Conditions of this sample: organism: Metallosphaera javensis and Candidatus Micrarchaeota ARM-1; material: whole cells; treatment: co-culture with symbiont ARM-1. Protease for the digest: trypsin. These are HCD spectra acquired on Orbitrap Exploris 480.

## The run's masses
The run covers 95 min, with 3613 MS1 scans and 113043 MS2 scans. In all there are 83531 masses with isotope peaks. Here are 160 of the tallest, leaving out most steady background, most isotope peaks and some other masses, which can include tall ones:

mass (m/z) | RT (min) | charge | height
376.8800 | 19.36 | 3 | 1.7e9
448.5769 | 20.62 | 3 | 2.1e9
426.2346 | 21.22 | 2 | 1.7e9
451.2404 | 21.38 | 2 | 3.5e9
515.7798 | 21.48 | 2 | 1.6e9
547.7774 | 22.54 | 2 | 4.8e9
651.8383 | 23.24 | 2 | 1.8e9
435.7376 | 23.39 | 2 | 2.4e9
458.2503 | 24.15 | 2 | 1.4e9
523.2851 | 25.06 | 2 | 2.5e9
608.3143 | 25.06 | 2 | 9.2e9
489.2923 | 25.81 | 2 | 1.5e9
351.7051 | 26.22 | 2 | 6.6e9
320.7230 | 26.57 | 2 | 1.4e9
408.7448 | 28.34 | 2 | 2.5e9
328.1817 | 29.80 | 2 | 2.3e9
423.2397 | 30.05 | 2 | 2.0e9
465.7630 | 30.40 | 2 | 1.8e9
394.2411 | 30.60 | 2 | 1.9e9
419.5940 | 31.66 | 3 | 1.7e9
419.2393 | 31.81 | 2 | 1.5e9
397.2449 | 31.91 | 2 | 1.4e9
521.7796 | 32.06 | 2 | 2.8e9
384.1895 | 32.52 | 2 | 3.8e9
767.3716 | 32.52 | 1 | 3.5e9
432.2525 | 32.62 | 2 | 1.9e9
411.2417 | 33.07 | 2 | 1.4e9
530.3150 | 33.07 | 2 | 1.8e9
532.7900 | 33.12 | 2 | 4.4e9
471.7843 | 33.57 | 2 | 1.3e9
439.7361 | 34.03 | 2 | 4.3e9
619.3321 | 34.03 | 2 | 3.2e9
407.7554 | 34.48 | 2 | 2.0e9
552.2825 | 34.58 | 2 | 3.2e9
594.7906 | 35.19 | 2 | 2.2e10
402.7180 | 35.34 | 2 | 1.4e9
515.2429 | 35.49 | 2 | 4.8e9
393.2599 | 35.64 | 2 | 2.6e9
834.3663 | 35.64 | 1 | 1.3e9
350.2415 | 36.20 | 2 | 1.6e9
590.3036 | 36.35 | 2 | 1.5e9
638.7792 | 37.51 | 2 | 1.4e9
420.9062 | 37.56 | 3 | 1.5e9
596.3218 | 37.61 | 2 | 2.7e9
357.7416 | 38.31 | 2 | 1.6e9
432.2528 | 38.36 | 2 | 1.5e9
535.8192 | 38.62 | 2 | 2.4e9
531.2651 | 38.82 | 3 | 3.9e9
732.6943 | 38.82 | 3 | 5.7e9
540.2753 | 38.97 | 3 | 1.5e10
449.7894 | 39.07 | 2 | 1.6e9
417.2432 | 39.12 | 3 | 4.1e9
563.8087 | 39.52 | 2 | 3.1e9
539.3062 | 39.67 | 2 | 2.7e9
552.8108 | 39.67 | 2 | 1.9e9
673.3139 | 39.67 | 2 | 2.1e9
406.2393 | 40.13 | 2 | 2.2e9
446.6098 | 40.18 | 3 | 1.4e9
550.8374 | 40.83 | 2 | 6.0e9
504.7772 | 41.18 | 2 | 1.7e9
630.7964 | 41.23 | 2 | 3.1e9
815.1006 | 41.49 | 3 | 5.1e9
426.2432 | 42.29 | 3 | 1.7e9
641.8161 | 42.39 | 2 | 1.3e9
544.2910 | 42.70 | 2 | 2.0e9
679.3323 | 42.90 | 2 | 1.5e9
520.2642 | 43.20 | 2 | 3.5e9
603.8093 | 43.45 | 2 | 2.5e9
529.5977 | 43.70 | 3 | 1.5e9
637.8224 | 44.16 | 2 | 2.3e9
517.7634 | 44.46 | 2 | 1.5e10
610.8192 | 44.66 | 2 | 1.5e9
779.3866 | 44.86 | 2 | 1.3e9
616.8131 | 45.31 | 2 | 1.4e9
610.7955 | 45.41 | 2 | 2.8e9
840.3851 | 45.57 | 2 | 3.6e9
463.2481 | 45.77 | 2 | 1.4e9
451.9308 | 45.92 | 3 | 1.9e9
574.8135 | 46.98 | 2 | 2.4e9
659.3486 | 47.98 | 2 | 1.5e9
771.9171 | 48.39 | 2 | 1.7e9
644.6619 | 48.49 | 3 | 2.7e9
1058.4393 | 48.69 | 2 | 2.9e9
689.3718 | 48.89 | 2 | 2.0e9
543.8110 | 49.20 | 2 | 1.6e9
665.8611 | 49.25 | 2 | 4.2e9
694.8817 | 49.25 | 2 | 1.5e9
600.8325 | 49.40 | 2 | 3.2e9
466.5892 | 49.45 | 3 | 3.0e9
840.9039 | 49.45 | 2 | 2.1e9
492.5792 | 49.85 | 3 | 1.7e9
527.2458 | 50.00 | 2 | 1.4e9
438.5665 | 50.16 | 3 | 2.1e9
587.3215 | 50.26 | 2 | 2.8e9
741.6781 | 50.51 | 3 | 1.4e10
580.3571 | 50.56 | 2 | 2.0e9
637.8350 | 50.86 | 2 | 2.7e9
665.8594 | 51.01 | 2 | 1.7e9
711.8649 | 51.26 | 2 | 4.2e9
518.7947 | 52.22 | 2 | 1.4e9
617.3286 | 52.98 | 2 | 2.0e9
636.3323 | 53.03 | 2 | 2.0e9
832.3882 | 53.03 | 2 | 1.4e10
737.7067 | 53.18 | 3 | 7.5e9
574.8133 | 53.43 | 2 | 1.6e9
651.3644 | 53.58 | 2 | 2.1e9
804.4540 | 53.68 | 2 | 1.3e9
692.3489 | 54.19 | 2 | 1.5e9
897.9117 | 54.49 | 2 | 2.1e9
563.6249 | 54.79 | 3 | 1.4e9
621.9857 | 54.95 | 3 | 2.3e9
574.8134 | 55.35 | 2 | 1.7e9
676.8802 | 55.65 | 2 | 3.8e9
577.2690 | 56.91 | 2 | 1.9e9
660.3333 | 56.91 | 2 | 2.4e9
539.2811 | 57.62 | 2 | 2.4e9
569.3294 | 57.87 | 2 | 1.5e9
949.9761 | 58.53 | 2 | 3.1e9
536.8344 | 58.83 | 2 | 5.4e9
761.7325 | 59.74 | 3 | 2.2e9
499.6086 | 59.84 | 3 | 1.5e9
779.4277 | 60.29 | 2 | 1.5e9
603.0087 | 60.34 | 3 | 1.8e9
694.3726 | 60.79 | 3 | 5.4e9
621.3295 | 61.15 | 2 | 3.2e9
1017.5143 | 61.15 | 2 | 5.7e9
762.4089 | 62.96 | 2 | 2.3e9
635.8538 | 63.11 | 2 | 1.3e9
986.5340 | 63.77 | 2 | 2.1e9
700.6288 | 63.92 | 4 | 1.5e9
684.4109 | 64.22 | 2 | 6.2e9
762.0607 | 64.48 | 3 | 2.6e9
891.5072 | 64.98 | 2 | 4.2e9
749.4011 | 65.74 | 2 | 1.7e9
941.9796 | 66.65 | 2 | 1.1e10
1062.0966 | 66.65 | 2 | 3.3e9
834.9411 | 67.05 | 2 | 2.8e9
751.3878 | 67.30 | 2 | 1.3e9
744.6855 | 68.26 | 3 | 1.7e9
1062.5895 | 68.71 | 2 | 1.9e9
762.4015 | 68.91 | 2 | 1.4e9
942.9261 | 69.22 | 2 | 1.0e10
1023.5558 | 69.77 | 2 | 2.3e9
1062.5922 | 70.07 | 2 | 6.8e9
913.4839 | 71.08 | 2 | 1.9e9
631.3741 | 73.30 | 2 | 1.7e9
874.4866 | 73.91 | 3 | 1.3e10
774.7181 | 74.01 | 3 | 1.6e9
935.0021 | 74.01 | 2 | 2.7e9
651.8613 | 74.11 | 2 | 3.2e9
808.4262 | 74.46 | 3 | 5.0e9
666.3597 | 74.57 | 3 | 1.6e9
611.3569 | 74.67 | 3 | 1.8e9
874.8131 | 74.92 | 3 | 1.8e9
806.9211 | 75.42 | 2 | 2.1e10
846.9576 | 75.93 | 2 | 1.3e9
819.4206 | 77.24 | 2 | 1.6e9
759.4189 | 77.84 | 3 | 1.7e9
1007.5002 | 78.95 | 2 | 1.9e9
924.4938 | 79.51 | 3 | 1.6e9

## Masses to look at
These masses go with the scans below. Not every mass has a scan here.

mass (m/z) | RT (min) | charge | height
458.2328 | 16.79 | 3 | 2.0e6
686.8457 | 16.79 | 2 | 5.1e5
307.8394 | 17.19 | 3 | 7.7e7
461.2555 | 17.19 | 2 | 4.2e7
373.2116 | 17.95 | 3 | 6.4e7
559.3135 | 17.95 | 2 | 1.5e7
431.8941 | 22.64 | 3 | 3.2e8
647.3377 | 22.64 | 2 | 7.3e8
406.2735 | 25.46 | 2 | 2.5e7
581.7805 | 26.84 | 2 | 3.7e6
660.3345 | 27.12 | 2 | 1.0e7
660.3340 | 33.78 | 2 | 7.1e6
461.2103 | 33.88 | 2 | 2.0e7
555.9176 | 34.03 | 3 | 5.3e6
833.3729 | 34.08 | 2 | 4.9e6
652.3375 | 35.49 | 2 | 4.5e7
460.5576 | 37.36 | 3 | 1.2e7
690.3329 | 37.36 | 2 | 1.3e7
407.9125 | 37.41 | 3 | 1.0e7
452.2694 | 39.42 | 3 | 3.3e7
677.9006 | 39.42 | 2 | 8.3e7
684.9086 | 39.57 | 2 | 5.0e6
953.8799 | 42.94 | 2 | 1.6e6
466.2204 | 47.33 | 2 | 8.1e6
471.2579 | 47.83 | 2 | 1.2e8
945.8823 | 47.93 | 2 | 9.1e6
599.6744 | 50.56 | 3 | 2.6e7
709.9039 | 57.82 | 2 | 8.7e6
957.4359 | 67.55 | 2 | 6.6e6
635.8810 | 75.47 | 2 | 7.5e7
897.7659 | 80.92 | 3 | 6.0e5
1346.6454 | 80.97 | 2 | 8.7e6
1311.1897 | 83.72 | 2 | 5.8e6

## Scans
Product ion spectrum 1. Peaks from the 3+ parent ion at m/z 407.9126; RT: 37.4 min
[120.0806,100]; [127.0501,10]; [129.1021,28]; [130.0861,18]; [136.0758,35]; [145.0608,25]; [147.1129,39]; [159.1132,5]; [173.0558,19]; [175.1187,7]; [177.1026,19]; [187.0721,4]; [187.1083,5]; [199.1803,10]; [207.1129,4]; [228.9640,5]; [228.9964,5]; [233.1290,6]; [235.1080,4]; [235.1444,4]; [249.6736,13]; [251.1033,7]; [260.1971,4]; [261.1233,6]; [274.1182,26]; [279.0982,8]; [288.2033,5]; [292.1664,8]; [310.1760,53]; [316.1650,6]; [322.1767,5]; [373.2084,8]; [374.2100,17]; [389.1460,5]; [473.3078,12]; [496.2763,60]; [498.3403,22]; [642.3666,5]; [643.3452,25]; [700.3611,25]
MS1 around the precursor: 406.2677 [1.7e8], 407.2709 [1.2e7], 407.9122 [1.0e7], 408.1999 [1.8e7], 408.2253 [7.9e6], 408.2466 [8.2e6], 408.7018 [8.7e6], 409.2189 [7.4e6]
Proposed peptides:
1. IPYIYVPTKK (90%)
Identified fragments:
mz,ion
129.1021,y1-H2O
130.0861,y1-NH3
136.0758,immonium Y
147.1129,y1
374.2100,b3
473.3078,y4

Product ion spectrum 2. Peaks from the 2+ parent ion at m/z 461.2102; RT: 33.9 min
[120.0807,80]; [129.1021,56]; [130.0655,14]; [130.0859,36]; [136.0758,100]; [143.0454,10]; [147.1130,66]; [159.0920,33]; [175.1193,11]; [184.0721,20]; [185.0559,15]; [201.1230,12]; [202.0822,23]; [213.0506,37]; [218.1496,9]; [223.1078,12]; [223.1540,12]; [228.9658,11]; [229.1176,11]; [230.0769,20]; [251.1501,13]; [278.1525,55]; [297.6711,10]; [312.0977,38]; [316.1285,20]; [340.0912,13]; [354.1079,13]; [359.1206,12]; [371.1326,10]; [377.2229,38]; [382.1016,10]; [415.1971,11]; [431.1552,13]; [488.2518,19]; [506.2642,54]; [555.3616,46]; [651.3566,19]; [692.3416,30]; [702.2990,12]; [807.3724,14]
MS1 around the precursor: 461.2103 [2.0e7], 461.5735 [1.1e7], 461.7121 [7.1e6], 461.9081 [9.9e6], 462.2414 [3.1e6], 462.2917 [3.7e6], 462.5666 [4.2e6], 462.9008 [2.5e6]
Proposed peptides: none found

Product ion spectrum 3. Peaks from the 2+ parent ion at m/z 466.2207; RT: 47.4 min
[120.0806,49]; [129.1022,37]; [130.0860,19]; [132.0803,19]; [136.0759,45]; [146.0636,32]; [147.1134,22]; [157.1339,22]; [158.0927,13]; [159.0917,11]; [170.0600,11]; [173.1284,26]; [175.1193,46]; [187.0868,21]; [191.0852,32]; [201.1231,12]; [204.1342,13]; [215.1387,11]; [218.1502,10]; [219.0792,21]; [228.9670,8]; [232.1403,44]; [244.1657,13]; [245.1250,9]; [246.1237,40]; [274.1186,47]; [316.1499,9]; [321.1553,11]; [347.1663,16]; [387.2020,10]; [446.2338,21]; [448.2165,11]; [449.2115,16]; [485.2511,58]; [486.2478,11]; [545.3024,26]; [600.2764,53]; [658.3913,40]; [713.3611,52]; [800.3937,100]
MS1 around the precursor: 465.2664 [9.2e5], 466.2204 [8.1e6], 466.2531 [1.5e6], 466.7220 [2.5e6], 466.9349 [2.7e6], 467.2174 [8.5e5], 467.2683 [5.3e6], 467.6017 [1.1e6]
Proposed peptides:
1. MSLDFYR (99%)
Identified fragments:
mz,ion
120.0806,immonium F
136.0759,immonium Y
158.0927,y1-NH3
173.1284,internal SL-CO
175.1193,y1
191.0852,a2
201.1231,internal SL
219.0792,b2
316.1499,internal SLD
321.1553,y2-NH3
485.2511,y3
600.2764,y4
713.3611,y5
800.3937,y6

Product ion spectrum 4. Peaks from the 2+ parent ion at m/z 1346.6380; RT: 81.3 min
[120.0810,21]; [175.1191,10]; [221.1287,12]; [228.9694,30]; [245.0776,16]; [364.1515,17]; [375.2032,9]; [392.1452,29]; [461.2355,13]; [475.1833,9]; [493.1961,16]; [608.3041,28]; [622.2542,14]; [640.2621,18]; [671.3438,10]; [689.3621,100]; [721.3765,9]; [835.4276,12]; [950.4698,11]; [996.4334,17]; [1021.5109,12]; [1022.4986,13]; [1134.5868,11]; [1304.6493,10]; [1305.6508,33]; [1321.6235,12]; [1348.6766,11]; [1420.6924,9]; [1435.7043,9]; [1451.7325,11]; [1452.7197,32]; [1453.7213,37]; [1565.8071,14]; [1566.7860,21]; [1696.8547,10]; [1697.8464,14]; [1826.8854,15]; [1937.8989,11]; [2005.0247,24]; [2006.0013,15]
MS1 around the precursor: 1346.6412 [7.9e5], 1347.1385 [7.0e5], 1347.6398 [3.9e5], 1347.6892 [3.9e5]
Proposed peptides:
1. TFDEFVQEMIFGNLAN(deam)NIFNEAK (95%)
Identified fragments:
mz,ion
120.0810,immonium F
221.1287,a2
245.0776,internal DE
364.1515,b3
375.2032,internal FVQ
392.1452,internal FDE
461.2355,y4
475.1833,b4-H2O
493.1961,b4
608.3041,y5
622.2542,b5-H2O
640.2621,b5
721.3765,y6
835.4276,y7
950.4698,y8
996.4334,b8
1021.5109,y9
1134.5868,y10
1305.6508,y12
1435.7043,y13-NH3
1452.7197,y13
1453.7213,y13 13C
1565.8071,y14
1696.8547,y15
1697.8464,y15 13C

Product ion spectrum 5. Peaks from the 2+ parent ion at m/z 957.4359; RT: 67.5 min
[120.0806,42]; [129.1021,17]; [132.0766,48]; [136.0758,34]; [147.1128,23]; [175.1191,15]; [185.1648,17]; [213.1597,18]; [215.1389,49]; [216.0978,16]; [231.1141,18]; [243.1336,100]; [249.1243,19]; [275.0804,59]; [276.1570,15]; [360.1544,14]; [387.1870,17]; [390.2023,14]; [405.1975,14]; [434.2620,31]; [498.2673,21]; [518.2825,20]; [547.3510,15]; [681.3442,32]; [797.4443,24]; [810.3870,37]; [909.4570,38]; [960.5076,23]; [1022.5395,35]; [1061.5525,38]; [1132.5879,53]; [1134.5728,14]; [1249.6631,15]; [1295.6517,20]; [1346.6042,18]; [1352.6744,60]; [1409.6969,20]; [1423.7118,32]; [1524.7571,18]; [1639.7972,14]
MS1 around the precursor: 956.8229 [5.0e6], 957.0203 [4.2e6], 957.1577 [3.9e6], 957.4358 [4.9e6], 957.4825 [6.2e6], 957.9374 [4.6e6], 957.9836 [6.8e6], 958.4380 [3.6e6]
Proposed peptides:
1. NC(cam)TEC(cam)NLLVEYLEEK (99%)
Identified fragments:
mz,ion
129.1021,y1-H2O
136.0758,immonium Y
147.1128,y1
275.0804,b2
276.1570,y2
387.1870,y3-H2O
405.1975,y3
518.2825,y4
681.3442,y5
810.3870,y6
909.4570,y7
1022.5395,y8
1249.6631,y10
1409.6969,y11
1639.7972,y13

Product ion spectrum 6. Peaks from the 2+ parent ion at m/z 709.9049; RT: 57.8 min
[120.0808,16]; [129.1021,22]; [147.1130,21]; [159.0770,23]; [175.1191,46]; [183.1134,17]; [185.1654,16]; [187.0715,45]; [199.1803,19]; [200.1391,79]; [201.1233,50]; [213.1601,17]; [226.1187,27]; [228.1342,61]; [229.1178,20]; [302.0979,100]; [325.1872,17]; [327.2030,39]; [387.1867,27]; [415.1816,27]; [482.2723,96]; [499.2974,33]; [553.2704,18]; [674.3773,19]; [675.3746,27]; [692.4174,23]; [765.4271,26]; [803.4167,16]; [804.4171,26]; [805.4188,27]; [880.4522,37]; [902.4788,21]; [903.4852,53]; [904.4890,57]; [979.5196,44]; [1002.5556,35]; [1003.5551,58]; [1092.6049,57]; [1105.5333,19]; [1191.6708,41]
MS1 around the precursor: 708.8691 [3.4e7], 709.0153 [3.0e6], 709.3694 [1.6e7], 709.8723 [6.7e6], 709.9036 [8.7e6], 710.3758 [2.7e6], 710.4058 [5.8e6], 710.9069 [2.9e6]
Proposed peptides:
1. NIVLVDSAGVIYR (99%)
Identified fragments:
mz,ion
175.1191,y1
200.1391,a2
228.1342,b2
327.2030,b3
765.4271,y7
880.4522,y8
979.5196,y9
1092.6049,y10
1191.6708,y11
Likely interfering peptide: GEDIVVEGIDLEK/2 at m/z 708.37, with y1 147.1130, b2 187.0715, b3 302.0979, b4 415.1816, y7 803.4167, y8 902.4788

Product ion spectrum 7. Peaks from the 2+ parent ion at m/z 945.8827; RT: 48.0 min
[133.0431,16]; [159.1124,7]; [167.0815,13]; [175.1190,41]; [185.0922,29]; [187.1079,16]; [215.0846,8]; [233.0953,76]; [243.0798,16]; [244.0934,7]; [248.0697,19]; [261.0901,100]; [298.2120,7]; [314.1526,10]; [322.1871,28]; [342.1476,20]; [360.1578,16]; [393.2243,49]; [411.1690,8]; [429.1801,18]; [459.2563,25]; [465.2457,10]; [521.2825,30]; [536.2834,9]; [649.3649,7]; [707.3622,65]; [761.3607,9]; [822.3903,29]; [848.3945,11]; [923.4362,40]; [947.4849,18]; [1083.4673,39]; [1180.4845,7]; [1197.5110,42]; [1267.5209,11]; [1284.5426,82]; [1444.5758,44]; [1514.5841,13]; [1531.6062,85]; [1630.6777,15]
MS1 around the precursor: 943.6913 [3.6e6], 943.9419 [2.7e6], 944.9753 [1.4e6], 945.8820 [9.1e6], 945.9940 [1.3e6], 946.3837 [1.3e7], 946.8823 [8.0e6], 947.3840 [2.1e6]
Proposed peptides:
1. EMVSC(cam)SNC(cam)TDWQAFR (99%)
Identified fragments:
mz,ion
133.0431,immonium C(cam)
159.1124,internal VS-CO
175.1190,y1
187.1079,internal VS
233.0953,a2
243.0798,b2-H2O
248.0697,internal SC(cam)
261.0901,b2
322.1871,y2
342.1476,b3-H2O
360.1578,b3
393.2243,y3
429.1801,b4-H2O
521.2825,y4
707.3622,y5
822.3903,y6
923.4362,y7
1083.4673,y8
1180.4845,y9-NH3
1197.5110,y9
1267.5209,y10-NH3
1284.5426,y10
1444.5758,y11
1514.5841,y12-NH3
1531.6062,y12
1630.6777,y13

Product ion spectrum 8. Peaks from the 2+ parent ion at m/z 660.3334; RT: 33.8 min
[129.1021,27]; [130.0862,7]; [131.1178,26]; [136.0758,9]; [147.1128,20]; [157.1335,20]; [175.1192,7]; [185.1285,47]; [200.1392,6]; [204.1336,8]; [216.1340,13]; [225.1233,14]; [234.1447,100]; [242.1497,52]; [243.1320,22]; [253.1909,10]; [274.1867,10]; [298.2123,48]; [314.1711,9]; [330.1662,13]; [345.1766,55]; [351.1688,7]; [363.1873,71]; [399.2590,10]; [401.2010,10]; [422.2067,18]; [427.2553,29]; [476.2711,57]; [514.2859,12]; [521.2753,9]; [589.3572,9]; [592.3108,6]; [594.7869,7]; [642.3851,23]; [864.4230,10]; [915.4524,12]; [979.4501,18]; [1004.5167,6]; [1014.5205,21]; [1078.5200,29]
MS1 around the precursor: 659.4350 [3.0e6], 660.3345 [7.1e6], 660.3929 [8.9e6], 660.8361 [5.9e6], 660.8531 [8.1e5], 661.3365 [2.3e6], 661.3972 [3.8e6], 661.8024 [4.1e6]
Proposed peptides:
1. IQVDGNTAVAM(ox)GK (99%)
Identified fragments:
mz,ion
129.1021,y1-H2O
130.0862,y1-NH3
147.1128,y1
204.1336,y2
225.1233,b2-NH3
242.1497,b2
351.1688,y3
422.2067,y4
521.2753,y5
592.3108,y6
594.7869,y12-H2O^2
864.4230,y9
915.4524,y10-CH4SO
979.4501,y10
1014.5205,y11-CH4SO
1078.5200,y11

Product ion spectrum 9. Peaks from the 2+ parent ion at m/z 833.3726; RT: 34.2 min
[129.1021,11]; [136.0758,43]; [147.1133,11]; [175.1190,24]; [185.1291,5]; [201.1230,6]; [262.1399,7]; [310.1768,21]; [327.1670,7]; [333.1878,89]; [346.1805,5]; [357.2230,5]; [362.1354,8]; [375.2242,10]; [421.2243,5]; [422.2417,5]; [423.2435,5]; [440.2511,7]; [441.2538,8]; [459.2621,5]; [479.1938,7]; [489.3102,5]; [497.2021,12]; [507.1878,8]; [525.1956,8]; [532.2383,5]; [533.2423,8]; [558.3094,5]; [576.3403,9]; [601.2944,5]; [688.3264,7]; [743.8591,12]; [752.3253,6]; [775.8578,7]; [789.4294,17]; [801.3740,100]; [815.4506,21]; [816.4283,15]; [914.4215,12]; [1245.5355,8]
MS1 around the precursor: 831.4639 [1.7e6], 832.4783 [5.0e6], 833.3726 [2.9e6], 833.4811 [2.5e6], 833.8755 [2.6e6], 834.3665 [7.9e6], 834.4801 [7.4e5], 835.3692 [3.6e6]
Proposed peptides:
1. DVADRLEDSEDM(ox)VR (90%)
Identified fragments:
mz,ion
175.1190,y1
357.2230,y3-CH4SO
421.2243,y3
601.2944,y5-CH4SO
688.3264,y6-CH4SO
743.8591,y13-CH4SO^2
752.3253,y6
775.8578,y13^2
801.3740,precursor-CH4SO^2
914.4215,b8
1245.5355,b11

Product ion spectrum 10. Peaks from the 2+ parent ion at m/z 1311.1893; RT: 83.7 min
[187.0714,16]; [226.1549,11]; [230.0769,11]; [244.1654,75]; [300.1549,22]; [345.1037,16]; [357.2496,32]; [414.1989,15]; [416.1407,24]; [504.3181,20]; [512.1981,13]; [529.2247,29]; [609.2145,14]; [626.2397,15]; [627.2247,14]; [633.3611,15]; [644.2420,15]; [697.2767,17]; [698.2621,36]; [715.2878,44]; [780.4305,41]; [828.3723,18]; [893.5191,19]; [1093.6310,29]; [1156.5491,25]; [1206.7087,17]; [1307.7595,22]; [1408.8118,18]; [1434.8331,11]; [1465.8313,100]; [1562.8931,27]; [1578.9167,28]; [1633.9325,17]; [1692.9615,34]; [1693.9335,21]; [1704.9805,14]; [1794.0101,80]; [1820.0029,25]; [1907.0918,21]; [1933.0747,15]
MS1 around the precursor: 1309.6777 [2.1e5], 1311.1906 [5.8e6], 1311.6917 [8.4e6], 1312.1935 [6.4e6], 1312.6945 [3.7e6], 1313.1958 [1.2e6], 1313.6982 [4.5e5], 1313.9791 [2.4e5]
Proposed peptides:
1. DALNDDAITNLGTTLSLIFEFLPK (99%)
Identified fragments:
mz,ion
187.0714,b2
226.1549,y2-H2O
230.0769,internal ND
244.1654,y2
300.1549,b3
345.1037,internal NDD
357.2496,y3
414.1989,b4
416.1407,internal NDDA
504.3181,y4
512.1981,b5-NH3
529.2247,b5
626.2397,b6-H2O
627.2247,b6-NH3
633.3611,y5
697.2767,b7-H2O
698.2621,b7-NH3
715.2878,b7
780.4305,y6
828.3723,b8
893.5191,y7
1093.6310,y9
1156.5491,b11
1206.7087,y10
1307.7595,y11
1408.8118,y12
1465.8313,y13
1578.9167,y14
1692.9615,y15
1794.0101,y16
1907.0918,y17

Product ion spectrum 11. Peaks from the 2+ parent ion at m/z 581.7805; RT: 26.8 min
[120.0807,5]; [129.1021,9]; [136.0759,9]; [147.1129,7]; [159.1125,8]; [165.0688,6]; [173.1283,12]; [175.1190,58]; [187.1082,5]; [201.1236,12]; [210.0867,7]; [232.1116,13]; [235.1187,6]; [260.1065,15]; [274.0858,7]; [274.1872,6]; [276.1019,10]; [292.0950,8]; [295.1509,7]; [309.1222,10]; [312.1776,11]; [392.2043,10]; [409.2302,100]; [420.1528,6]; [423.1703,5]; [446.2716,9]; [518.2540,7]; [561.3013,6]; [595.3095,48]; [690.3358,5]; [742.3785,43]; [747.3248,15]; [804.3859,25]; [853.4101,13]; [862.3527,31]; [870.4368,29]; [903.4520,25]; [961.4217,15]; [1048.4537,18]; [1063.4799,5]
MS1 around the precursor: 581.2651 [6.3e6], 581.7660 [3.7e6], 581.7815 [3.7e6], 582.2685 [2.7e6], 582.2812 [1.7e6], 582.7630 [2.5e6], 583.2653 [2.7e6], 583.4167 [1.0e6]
Proposed peptides:
1. VC(cam)VNEDGTLR (99%)
Identified fragments:
mz,ion
175.1190,y1
232.1116,a2
260.1065,b2
446.2716,y4
561.3013,y5
690.3358,y6
804.3859,y7
903.4520,y8
1063.4799,y9

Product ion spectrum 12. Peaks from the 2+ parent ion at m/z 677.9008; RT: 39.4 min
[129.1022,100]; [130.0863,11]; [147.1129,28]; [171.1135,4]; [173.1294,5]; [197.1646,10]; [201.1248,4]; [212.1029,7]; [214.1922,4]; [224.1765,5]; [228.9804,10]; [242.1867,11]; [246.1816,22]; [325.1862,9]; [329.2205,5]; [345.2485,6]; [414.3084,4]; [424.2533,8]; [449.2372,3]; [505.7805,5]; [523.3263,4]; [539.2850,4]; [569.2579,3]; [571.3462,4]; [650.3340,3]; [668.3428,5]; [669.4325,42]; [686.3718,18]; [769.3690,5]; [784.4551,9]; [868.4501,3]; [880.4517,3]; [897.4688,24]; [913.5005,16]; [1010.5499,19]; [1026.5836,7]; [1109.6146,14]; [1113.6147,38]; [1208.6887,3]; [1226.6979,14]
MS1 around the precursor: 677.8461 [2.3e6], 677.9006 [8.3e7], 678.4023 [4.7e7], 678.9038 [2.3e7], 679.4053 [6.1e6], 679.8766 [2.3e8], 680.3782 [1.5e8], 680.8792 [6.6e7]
Proposed peptides:
1. KLSIEDPNLVVK (99%)
Identified fragments:
mz,ion
129.1022,y1-H2O
130.0863,y1-NH3
147.1129,y1
173.1294,internal LS-CO
201.1248,internal LS
212.1029,internal PN
214.1922,a2
224.1765,b2-H2O
242.1867,b2
246.1816,y2
325.1862,internal PNL
329.2205,b3
345.2485,y3
424.2533,internal PNLV
449.2372,b8^2
505.7805,b9^2
523.3263,internal PNLVV
571.3462,b5
669.4325,y6
686.3718,b6
784.4551,y7
897.4688,b8
913.5005,y8
1010.5499,b9
1026.5836,y9
1109.6146,b10
1113.6147,y10
1208.6887,b11
1226.6979,y11

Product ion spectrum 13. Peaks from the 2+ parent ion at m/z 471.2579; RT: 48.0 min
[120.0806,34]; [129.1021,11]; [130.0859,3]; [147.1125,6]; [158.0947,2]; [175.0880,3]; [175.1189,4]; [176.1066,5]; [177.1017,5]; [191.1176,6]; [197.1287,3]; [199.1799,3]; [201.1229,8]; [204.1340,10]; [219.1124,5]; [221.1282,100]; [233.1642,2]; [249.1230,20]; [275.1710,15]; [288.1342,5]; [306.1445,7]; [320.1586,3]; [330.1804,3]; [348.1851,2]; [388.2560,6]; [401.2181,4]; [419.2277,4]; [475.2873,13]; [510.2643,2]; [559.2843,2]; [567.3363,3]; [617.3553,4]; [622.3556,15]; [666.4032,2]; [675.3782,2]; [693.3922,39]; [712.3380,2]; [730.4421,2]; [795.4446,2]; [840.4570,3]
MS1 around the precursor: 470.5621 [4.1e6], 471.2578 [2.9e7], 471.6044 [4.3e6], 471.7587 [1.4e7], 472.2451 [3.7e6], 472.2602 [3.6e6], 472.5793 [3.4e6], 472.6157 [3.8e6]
Proposed peptides:
1. TFAFSLAGK (99%)
Identified fragments:
mz,ion
120.0806,immonium F
129.1021,y1-H2O
130.0859,y1-NH3
147.1125,y1
191.1176,internal FA-CO
201.1229,internal SL
204.1340,y2
219.1124,internal FA
221.1282,a2
249.1230,b2
275.1710,y3
288.1342,internal AFS-H2O
306.1445,internal AFS
320.1586,b3
388.2560,y4
419.2277,internal AFSL
475.2873,y5
622.3556,y6
675.3782,y7-H2O
693.3922,y7
840.4570,y8

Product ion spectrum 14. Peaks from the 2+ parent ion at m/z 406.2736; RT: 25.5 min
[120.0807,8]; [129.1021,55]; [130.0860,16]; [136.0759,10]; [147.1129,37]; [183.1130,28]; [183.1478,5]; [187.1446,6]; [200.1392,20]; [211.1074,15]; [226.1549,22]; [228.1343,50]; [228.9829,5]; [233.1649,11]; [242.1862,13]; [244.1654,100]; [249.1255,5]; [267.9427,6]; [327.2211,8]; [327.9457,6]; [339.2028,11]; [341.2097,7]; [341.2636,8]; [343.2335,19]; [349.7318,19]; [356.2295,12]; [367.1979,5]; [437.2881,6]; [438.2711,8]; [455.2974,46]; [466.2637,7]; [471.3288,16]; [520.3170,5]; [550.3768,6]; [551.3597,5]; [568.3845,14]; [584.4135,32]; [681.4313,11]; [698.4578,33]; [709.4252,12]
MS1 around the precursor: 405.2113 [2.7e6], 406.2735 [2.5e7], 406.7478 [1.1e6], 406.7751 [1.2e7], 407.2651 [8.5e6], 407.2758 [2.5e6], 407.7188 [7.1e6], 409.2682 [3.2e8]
Proposed peptides:
1. KLNVIPK (65%)
2. LKNVIPK (15%)
3. something unlisted (20%)
The peaks leave doubt about the order of one residue pair.
Identified fragments, taking the likeliest candidate:
mz,ion
129.1021,y1-H2O
130.0860,y1-NH3
147.1129,y1
226.1549,y2-H2O
242.1862,b2
244.1654,y2
339.2028,b3-NH3
356.2295,b3
437.2881,b4-H2O
438.2711,b4-NH3
455.2974,b4
550.3768,b5-H2O
551.3597,b5-NH3
568.3845,b5

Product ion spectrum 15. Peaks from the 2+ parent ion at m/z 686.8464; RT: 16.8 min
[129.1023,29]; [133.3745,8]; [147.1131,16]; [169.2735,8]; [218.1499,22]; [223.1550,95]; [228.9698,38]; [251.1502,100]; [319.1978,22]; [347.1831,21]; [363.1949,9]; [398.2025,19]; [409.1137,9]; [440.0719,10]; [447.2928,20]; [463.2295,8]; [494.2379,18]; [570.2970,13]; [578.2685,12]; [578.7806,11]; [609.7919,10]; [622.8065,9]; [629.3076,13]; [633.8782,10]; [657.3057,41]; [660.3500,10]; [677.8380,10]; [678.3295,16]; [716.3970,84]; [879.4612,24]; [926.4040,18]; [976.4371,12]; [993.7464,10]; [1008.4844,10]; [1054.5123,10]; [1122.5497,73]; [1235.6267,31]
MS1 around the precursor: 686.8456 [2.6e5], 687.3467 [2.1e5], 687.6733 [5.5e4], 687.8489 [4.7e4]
Proposed peptides:
1. HLNEYPGDKTAK (99%)
Identified fragments:
mz,ion
129.1023,y1-H2O
147.1131,y1
218.1499,y2
223.1550,a2
251.1502,b2
319.1978,y3
347.1831,b3-H2O
398.2025,internal PGDK
447.2928,y4
494.2379,b4
578.2685,b10^2
629.3076,a5
657.3057,b5
677.8380,precursor-H2O^2
678.3295,precursor-NH3^2
716.3970,y7
879.4612,y8
926.4040,b8
1008.4844,y9
1054.5123,b9
1122.5497,y10
1235.6267,y11

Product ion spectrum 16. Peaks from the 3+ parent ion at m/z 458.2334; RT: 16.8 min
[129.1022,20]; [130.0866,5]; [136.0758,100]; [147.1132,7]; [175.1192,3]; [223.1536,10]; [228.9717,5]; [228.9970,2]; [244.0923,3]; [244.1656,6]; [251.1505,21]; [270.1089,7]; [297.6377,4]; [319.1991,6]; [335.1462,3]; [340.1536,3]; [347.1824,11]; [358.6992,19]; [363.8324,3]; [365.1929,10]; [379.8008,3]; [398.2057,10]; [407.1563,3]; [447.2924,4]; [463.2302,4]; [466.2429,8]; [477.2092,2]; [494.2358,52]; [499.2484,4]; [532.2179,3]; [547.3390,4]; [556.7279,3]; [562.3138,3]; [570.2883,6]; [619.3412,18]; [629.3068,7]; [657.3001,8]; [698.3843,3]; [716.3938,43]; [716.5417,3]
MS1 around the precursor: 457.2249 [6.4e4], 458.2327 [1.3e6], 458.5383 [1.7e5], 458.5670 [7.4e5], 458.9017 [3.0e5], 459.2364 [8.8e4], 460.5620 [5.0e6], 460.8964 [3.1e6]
Same neutral mass as scan 15, in a different charge state and at about the same time. Shared peaks include scan 15's b2, b4, b5, y1, y3, y4 and y7.
Proposed peptides:
1. HLNEYPGDKTAK (99%)
Identified fragments:
mz,ion
129.1022,y1-H2O
130.0866,y1-NH3
136.0758,immonium Y
147.1132,y1
223.1536,a2
244.0923,internal NE
251.1505,b2
270.1089,internal PGD
319.1991,y3
347.1824,b3-H2O
358.6992,y7^2
365.1929,b3
398.2057,internal PGDK
407.1563,internal NEY
447.2924,y4
466.2429,a4
477.2092,b4-NH3
494.2358,b4
499.2484,internal PGDKT
562.3138,y5
570.2883,internal PGDKTA
619.3412,y6
629.3068,a5
657.3001,b5
698.3843,y7-H2O
716.3938,y7

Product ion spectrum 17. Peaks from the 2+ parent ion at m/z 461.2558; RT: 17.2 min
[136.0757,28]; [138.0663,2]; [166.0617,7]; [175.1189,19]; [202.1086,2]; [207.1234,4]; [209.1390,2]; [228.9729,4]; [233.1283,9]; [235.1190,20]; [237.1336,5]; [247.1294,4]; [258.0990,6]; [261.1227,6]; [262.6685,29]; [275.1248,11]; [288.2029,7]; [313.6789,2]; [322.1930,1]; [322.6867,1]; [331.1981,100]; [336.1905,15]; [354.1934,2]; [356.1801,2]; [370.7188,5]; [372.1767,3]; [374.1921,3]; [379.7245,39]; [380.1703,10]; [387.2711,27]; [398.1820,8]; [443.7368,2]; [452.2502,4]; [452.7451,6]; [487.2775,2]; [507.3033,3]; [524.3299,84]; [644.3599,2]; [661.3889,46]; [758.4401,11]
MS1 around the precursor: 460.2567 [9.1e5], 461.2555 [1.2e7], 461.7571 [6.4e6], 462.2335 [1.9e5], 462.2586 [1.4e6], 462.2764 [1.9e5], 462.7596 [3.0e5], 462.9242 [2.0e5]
Proposed peptides:
1. YPHHVIR (80%)
2. YPHHVLR (20%)
The sequence fits with Ile and with Leu.
Identified fragments, taking the likeliest candidate:
mz,ion
136.0757,immonium Y
175.1189,y1
207.1234,internal PH-CO
209.1390,internal HV-CO
233.1283,a2
235.1190,internal PH
237.1336,internal HV
247.1294,internal HH-CO
261.1227,b2
262.6685,y4^2
275.1248,internal HH
288.2029,y2
322.6867,y5-NH3^2
331.1981,y5^2
372.1767,internal PHH
374.1921,internal HHV
379.7245,y6^2
380.1703,b3-H2O
387.2711,y3
398.1820,b3
452.2502,precursor-H2O^2
452.7451,precursor-NH3^2
487.2775,internal HHVI
507.3033,y4-NH3
524.3299,y4
644.3599,y5-NH3
661.3889,y5
758.4401,y6

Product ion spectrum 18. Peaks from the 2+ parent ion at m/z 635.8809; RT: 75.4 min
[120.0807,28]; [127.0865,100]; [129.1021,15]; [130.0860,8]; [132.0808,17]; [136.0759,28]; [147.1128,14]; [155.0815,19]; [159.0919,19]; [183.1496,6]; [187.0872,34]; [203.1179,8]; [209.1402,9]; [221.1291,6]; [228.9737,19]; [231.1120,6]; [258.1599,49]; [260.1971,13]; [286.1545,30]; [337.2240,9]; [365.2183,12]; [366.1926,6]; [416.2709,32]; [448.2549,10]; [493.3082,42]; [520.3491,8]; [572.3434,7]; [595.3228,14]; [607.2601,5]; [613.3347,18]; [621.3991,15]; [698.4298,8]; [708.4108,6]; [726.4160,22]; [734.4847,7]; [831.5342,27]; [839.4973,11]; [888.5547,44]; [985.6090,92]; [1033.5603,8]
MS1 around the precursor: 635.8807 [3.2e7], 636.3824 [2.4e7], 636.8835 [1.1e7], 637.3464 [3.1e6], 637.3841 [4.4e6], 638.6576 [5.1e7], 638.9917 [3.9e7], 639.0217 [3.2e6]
Proposed peptides:
1. VWPGPLTFILK (99%)
Identified fragments:
mz,ion
120.0807,immonium F
127.0865,internal PG-CO
129.1021,y1-H2O
130.0860,y1-NH3
147.1128,y1
155.0815,internal PG
159.0919,immonium W
258.1599,a2
260.1971,y2
286.1545,b2
365.2183,internal PGPL
416.2709,y7^2
493.3082,y9^2
520.3491,y4
572.3434,internal PLTFI
613.3347,internal PGPLTF
621.3991,y5
734.4847,y6
831.5342,y7
888.5547,y8
985.6090,y9

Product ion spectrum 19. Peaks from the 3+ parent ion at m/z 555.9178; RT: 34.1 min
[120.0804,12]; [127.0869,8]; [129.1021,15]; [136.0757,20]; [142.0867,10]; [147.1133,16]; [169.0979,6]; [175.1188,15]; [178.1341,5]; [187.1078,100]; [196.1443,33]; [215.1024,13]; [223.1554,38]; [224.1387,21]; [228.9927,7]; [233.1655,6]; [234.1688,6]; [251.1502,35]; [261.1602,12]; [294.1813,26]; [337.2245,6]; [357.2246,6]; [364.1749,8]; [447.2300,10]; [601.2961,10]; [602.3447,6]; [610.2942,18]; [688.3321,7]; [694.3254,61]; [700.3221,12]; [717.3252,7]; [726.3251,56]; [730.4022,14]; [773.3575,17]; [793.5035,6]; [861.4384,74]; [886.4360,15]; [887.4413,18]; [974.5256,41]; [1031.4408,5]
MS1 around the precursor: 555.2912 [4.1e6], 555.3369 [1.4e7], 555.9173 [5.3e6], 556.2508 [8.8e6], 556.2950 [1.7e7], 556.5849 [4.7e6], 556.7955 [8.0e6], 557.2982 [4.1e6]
Proposed peptides:
1. DVADRLEDSEDM(ox)VR (60%)
2. something unlisted (40%)
Identified fragments:
mz,ion
175.1188,y1
187.1078,a2
215.1024,b2
357.2246,y3-CH4SO
601.2961,y5-CH4SO
694.3254,y12-CH4SO^2
717.3252,y12-H2O^2
726.3251,y12^2

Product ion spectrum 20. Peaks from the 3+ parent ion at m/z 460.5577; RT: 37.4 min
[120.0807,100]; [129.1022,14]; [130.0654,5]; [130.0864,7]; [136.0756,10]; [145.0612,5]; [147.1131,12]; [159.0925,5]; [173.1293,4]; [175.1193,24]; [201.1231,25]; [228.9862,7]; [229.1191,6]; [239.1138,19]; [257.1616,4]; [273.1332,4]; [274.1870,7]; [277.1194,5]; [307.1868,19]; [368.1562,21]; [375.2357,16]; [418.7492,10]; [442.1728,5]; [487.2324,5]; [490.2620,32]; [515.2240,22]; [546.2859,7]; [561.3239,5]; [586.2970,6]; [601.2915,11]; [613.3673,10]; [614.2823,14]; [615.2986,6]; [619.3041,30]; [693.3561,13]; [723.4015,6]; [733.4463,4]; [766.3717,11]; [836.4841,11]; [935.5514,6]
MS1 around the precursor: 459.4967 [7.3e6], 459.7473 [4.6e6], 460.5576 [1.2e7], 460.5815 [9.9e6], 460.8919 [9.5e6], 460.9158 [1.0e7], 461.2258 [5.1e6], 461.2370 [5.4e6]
Proposed peptides:
1. THEFVFEDTVR (99%)
Identified fragments:
mz,ion
120.0807,immonium F
173.1293,internal TV-CO
175.1193,y1
201.1231,internal TV
239.1138,b2
257.1616,y2-NH3
274.1870,y2
277.1194,internal EF
368.1562,b3
375.2357,y3
487.2324,a4
490.2620,y4
515.2240,b4
601.2915,y5-H2O
619.3041,y5
766.3717,y6

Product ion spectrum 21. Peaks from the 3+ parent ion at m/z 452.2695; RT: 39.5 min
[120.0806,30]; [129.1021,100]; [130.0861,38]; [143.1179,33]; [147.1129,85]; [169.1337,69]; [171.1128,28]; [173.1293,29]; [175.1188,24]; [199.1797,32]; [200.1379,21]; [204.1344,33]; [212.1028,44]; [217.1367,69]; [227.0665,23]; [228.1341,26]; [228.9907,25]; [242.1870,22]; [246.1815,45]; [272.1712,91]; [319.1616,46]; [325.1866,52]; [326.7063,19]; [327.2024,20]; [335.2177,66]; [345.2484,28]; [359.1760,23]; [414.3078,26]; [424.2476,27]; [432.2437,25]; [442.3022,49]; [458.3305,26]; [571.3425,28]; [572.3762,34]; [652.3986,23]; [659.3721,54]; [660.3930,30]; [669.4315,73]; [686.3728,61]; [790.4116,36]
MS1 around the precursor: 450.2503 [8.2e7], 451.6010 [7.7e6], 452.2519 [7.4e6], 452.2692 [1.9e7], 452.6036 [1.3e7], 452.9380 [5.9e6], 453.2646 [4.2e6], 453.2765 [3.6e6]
The same neutral mass as scan 12, at another charge and at about the same time. Shared peaks include that scan's b2, b5, b6, y1, y2, y3 and y6.
Proposed peptides:
1. KLSIEDPNLVVK (99%)
Identified fragments:
mz,ion
129.1021,y1-H2O
130.0861,y1-NH3
147.1129,y1
173.1293,y3^2
242.1870,b2
246.1815,y2
325.1866,internal PNL
326.7063,y6-NH3^2
327.2024,internal NLV
335.2177,y6^2
345.2484,y3
414.3078,a4
442.3022,b4
458.3305,y4
571.3425,b5
572.3762,y5
652.3986,y6-NH3
669.4315,y6
686.3728,b6

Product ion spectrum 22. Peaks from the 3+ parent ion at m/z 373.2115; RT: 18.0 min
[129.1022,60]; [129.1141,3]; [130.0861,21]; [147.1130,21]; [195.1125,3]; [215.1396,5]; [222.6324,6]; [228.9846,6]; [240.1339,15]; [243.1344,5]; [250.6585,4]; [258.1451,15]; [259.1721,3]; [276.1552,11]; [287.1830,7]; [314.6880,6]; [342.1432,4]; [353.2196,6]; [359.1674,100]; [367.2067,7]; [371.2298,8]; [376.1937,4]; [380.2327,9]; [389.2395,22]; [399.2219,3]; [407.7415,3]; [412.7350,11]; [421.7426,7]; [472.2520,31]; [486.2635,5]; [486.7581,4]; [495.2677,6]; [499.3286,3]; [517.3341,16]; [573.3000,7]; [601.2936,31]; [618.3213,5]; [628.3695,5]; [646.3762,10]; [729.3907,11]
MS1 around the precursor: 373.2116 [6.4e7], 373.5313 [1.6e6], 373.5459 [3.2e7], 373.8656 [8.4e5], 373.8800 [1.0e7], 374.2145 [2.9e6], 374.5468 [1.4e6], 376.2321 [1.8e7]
Proposed peptides:
1. RSDIEKLEK (99%)
Identified fragments:
mz,ion
129.1022,y1-H2O
129.1141,a1
130.0861,y1-NH3
147.1130,y1
215.1396,internal IE-CO
243.1344,internal IE
250.6585,y4-NH3^2
258.1451,y2-H2O
259.1721,y4^2
276.1552,y2
314.6880,y5-H2O^2
342.1432,b3-NH3
359.1674,b3
367.2067,precursor-H2O^3
371.2298,y3-H2O
380.2327,y6^2
389.2395,y3
412.7350,b7-H2O^2
421.7426,b7^2
472.2520,b4
486.2635,b8^2
499.3286,y4-H2O
517.3341,y4
573.3000,a5
601.2936,b5
628.3695,y5-H2O
646.3762,y5
729.3907,b6

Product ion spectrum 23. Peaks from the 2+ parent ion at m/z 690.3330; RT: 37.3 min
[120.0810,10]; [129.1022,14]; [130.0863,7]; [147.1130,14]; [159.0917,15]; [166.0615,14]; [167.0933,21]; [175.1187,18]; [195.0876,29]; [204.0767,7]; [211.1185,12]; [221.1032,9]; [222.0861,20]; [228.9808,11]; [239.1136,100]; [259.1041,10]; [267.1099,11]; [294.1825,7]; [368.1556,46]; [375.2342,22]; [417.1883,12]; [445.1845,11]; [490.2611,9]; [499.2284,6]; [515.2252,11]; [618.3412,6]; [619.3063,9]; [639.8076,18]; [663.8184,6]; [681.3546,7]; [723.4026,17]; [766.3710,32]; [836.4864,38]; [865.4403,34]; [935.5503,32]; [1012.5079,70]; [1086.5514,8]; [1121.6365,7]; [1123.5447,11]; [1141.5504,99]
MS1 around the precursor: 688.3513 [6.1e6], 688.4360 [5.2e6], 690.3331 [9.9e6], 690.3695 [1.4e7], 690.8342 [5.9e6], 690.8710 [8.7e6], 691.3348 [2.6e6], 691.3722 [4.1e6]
Same neutral mass as scan 20, in a different charge state and at about the same time. The peaks in common include that scan's b2, b3, b4, y1, y3, y4, y5 and y6.
Proposed peptides:
1. THEFVFEDTVR (99%)
Identified fragments:
mz,ion
120.0810,immonium F
175.1187,y1
211.1185,a2
221.1032,b2-H2O
239.1136,b2
267.1099,internal HE
368.1556,b3
375.2342,y3
490.2611,y4
515.2252,b4
619.3063,y5
639.8076,y10^2
766.3710,y6
865.4403,y7
1012.5079,y8
1123.5447,y9-H2O
1141.5504,y9

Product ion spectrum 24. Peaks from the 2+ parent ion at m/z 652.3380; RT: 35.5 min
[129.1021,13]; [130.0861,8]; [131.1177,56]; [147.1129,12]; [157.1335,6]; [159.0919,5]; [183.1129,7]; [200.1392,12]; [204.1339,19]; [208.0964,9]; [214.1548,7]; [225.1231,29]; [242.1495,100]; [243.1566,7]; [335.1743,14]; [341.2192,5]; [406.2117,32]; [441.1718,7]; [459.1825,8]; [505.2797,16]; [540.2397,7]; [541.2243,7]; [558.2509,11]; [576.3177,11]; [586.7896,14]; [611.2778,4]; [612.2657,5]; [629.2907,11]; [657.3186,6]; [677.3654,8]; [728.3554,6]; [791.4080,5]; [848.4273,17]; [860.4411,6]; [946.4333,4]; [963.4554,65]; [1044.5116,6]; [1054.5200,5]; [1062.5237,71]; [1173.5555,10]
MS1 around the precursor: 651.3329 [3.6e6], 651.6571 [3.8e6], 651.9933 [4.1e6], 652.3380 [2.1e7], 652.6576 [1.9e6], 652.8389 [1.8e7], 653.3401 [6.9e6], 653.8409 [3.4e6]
Compared with scan 8, this peptide measures about 15.99 Da lighter. Shared peaks include scan 8's b2, y1 and y2. Shifted by that mass: scan 8's y3 to 335.1743, y4 to 406.2117, y5 to 505.2797, y6 to 576.3177, y9 to 848.4273.
Proposed peptides:
1. IQVDGNTAVAMGK (99%)
Identified fragments:
mz,ion
129.1021,y1-H2O
130.0861,y1-NH3
147.1129,y1
204.1339,y2
214.1548,a2
225.1231,b2-NH3
242.1495,b2
335.1743,y3
341.2192,b3
406.2117,y4
505.2797,y5
576.3177,y6
586.7896,y12-H2O^2
677.3654,y7
728.3554,b7
791.4080,y8
848.4273,y9
946.4333,y10-NH3
963.4554,y10
1044.5116,y11-H2O
1062.5237,y11
1173.5555,y12-NH3

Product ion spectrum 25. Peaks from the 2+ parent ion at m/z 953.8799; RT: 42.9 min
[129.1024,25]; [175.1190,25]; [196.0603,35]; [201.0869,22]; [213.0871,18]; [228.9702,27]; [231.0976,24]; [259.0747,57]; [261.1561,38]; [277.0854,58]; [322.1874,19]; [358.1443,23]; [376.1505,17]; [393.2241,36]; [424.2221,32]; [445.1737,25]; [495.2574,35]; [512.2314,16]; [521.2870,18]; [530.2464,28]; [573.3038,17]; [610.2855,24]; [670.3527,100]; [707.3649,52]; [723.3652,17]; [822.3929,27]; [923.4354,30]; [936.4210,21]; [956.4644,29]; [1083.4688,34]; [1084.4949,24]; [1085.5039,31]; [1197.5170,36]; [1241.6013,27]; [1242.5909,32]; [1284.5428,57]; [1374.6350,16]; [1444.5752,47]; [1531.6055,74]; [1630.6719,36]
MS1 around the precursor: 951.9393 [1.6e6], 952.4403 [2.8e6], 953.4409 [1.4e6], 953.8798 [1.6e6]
Against scan 7, this peptide measures about 15.99 Da heavier. The peaks in common include scan 7's y6, y7, y8, y9, y10, y11, y12 and y13. Shifted by that mass: scan 7's b2 to 277.0854, b3 to 376.1505.
Proposed peptides:
1. EM(ox)VSC(cam)SNC(cam)TDWQAFR (99%)
Identified fragments:
mz,ion
175.1190,y1
213.0871,b2-CH4SO
259.0747,b2-H2O
277.0854,b2
322.1874,y2
358.1443,b3-H2O
376.1505,b3
393.2241,y3
445.1737,b4-H2O
521.2870,y4
707.3649,y5
822.3929,y6
923.4354,y7
1083.4688,y8
1197.5170,y9
1284.5428,y10
1444.5752,y11
1531.6055,y12
1630.6719,y13

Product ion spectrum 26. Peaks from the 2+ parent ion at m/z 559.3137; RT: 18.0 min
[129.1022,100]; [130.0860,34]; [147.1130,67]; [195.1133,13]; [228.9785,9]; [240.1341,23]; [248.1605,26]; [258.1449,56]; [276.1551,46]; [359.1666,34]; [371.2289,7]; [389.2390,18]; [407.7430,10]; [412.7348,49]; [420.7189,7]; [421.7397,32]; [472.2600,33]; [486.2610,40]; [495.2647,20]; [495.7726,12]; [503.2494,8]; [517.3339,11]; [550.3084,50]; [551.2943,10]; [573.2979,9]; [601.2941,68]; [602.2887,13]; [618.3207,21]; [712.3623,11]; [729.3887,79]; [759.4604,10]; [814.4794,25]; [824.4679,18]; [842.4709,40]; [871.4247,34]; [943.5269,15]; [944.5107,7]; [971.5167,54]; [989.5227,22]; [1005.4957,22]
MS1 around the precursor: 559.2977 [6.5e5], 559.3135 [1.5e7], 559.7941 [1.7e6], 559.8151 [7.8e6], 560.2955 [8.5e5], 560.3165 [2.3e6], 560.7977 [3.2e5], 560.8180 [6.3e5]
The same neutral mass as scan 22, in a different charge state and at about the same time. The peaks in common include scan 22's b5, b6, b7^2, b8^2, y1, y2, y3 and y4.
Proposed peptides:
1. RSDIEKLEK (99%)
Identified fragments:
mz,ion
129.1022,y1-H2O
130.0860,y1-NH3
147.1130,y1
258.1449,y2-H2O
276.1551,y2
359.1666,b3
371.2289,y3-H2O
389.2390,y3
412.7348,b7-H2O^2
421.7397,b7^2
486.2610,b8^2
517.3339,y4
550.3084,precursor-H2O^2
573.2979,a5
601.2941,b5
712.3623,b6-NH3
729.3887,b6
759.4604,y6
814.4794,a7
824.4679,b7-H2O
842.4709,b7
971.5167,b8

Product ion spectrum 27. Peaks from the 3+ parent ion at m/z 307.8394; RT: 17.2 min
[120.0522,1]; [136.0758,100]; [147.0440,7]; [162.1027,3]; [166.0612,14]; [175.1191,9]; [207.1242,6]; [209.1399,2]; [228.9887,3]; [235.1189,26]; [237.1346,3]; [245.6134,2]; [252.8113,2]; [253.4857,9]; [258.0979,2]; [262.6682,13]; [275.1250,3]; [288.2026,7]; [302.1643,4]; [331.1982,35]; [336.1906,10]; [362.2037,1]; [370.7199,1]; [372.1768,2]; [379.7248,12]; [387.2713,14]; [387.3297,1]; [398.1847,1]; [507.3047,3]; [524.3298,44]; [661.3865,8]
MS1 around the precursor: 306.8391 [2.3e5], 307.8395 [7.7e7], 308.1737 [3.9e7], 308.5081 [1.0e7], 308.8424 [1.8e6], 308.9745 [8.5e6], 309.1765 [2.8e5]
Proposed peptides:
1. YPHHVIR (80%)
2. YPHHVLR (20%)
The sequence fits with Ile and with Leu.
Identified fragments, taking the likeliest candidate:
mz,ion
136.0758,immonium Y
175.1191,y1
207.1242,internal PH-CO
209.1399,internal HV-CO
235.1189,internal PH
237.1346,internal HV
253.4857,y6^3
262.6682,y4^2
275.1250,internal HH
288.2026,y2
302.1643,precursor-NH3^3
331.1982,y5^2
372.1768,internal PHH
379.7248,y6^2
387.2713,y3
398.1847,b3
507.3047,y4-NH3
524.3298,y4
661.3865,y5

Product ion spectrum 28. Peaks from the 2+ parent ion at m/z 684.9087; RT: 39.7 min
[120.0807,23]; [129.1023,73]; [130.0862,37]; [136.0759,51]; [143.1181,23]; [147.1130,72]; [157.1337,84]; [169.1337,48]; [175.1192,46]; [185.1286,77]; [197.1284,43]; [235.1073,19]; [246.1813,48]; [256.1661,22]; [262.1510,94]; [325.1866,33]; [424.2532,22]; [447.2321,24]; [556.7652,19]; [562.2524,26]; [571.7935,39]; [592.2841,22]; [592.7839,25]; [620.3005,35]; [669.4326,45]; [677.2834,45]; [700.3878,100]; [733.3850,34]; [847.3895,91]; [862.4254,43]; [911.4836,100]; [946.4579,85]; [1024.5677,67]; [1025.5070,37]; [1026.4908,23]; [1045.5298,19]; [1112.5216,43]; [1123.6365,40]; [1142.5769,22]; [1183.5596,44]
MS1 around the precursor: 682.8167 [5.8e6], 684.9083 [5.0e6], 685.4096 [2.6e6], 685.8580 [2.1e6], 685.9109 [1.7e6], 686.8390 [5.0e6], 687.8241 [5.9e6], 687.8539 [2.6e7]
Proposed peptides:
1. K(me)LSIEDPNLVVK (25%)
2. KLSIED(me)PNLVVK (5%)
3. something unlisted (70%)
These differ only in where the modification sits.
Identified fragments, taking the likeliest candidate:
mz,ion
129.1023,y1-H2O
130.0862,y1-NH3
147.1130,y1
246.1813,y2
325.1866,internal PNL
424.2532,internal PNLV
669.4326,y6
700.3878,b6
911.4836,b8
1024.5677,b9
1123.6365,b10

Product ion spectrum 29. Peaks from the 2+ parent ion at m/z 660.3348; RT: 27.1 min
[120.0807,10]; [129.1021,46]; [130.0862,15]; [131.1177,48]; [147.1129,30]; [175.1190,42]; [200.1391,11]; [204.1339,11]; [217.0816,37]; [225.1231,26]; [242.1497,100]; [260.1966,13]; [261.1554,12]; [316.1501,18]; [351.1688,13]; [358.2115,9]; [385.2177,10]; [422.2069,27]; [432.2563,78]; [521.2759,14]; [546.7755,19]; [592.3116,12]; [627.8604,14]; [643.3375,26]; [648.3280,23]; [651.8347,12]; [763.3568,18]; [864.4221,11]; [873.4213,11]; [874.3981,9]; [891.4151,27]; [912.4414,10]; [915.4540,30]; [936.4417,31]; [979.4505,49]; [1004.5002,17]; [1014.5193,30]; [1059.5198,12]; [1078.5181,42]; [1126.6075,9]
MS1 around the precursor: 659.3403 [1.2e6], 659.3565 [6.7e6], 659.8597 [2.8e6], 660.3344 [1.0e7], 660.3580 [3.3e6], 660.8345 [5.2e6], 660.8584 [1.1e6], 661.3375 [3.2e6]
Same precursor as scan 8, but 7 min earlier. Recurring here: scan 8's y2, y3, y4, y5, y6, y9, y10 and y11.
Proposed peptides:
1. IQVDGNTAVAM(ox)GK (99%)
Identified fragments:
mz,ion
129.1021,y1-H2O
130.0862,y1-NH3
147.1129,y1
204.1339,y2
225.1231,b2-NH3
242.1497,b2
351.1688,y3
422.2069,y4
521.2759,y5
592.3116,y6
864.4221,y9
915.4540,y10-CH4SO
979.4505,y10
1014.5193,y11-CH4SO
1078.5181,y11

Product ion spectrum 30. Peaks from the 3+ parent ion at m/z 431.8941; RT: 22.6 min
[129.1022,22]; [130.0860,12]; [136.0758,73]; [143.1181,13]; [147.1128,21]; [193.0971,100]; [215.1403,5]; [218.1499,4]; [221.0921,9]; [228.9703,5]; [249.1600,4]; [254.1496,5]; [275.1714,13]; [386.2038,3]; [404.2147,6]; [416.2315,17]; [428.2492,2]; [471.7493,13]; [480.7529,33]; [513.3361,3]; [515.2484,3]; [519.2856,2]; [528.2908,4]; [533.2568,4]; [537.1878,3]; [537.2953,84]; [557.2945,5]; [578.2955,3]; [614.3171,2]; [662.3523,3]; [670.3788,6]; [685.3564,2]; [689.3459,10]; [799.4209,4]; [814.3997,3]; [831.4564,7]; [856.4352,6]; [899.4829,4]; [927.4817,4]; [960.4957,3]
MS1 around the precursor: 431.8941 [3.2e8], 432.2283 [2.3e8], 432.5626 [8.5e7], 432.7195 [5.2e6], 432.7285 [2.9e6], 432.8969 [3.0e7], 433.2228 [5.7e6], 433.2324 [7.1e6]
Proposed peptides:
1. GYIEKGIEEGAK (99%)
Identified fragments:
mz,ion
129.1022,y1-H2O
130.0860,y1-NH3
136.0758,immonium Y
147.1128,y1
193.0971,a2
218.1499,y2
221.0921,b2
275.1714,y3
386.2038,y4-H2O
404.2147,y4
416.2315,y8^2
428.2492,internal IEKG
471.7493,y9-H2O^2
480.7529,y9^2
515.2484,y5-H2O
528.2908,y10-H2O^2
533.2568,y5
537.2953,y10^2
685.3564,y7-H2O
831.4564,y8
960.4957,y9

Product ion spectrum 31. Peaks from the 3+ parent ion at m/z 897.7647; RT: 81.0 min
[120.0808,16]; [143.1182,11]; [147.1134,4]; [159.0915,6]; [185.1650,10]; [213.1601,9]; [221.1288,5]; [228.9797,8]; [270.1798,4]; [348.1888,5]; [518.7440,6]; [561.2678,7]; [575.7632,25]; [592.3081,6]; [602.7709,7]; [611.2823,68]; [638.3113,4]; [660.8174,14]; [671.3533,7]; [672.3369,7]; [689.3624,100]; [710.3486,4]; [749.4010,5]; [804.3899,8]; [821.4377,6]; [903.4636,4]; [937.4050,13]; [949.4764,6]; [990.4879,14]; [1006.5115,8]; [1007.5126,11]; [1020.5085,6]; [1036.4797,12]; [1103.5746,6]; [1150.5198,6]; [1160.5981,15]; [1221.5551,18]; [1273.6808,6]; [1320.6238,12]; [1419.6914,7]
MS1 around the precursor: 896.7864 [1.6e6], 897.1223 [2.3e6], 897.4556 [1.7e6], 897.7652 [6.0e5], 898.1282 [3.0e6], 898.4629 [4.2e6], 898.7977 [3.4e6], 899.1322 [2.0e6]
Proposed peptides:
1. TFDEFVQEMIFGNLANNIFNEAK (60%)
2. something unlisted (40%)
Identified fragments:
mz,ion
120.0808,immonium F
147.1134,y1
221.1288,a2
949.4764,y8
1020.5085,y9

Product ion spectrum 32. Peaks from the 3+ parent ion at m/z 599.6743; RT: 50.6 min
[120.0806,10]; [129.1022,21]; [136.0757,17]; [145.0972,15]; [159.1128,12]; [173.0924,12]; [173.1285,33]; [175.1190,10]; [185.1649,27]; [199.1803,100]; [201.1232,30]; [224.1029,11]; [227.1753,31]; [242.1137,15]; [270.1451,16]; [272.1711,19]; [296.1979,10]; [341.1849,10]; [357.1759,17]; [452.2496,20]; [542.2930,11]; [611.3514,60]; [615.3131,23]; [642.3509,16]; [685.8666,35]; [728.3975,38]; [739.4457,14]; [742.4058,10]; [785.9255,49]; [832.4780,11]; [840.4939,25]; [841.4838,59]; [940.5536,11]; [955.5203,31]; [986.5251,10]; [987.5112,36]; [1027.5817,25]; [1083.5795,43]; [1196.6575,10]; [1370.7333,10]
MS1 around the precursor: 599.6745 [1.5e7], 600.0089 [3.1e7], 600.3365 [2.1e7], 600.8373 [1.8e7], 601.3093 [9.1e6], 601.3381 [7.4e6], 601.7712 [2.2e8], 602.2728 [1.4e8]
Proposed peptides:
1. IISLSSIQDTKPE(me)VPR (85%)
2. something unlisted (15%)
Identified fragments:
mz,ion
173.1285,internal IS-CO
175.1190,y1
199.1803,a2
201.1232,internal IS
227.1753,b2
272.1711,y2
296.1979,b3-H2O
357.1759,internal IQD
542.2930,y9^2
611.3514,y5
642.3509,y11^2
685.8666,y12^2
739.4457,y6
742.4058,y13^2
785.9255,y14^2
840.4939,y7
955.5203,y8
1083.5795,y9
1196.6575,y10
1370.7333,y12

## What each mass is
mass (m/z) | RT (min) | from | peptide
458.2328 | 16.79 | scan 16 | HLNEYPGDKTAK
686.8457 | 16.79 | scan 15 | HLNEYPGDKTAK
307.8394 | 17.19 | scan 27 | YPHHVIR (I or L uncertain)
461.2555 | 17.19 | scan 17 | YPHHVIR (I or L uncertain)
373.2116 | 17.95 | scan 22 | RSDIEKLEK
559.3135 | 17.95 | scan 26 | RSDIEKLEK
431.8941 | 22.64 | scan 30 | GYIEKGIEEGAK
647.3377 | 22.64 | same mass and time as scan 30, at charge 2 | GYIEKGIEEGAK
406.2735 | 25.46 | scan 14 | KLNVIPK (uncertain)
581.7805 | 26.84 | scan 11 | VC(cam)VNEDGTLR
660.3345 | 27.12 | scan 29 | IQVDGNTAVAM(ox)GK
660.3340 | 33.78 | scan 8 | IQVDGNTAVAM(ox)GK
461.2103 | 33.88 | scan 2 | unknown
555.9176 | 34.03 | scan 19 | DVADRLEDSEDM(ox)VR (uncertain)
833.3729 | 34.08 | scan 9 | DVADRLEDSEDM(ox)VR
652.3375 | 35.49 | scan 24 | IQVDGNTAVAMGK
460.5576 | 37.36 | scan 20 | THEFVFEDTVR
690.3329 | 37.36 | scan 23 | THEFVFEDTVR
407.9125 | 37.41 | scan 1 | IPYIYVPTKK
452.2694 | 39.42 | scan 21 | KLSIEDPNLVVK
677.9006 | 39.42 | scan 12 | KLSIEDPNLVVK
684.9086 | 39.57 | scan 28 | K(me)LSIEDPNLVVK (only a guess)
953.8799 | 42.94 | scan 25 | EM(ox)VSC(cam)SNC(cam)TDWQAFR
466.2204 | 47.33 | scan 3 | MSLDFYR
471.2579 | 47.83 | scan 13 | TFAFSLAGK
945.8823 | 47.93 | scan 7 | EMVSC(cam)SNC(cam)TDWQAFR
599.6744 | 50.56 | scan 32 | IISLSSIQDTKPE(me)VPR
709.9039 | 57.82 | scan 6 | NIVLVDSAGVIYR
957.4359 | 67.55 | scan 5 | NC(cam)TEC(cam)NLLVEYLEEK
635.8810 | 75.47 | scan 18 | VWPGPLTFILK
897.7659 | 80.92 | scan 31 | TFDEFVQEMIFGNLANNIFNEAK (uncertain)
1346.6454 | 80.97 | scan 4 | TFDEFVQEMIFGNLAN(deam)NIFNEAK
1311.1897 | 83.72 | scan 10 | DALNDDAITNLGTTLSLIFEFLPK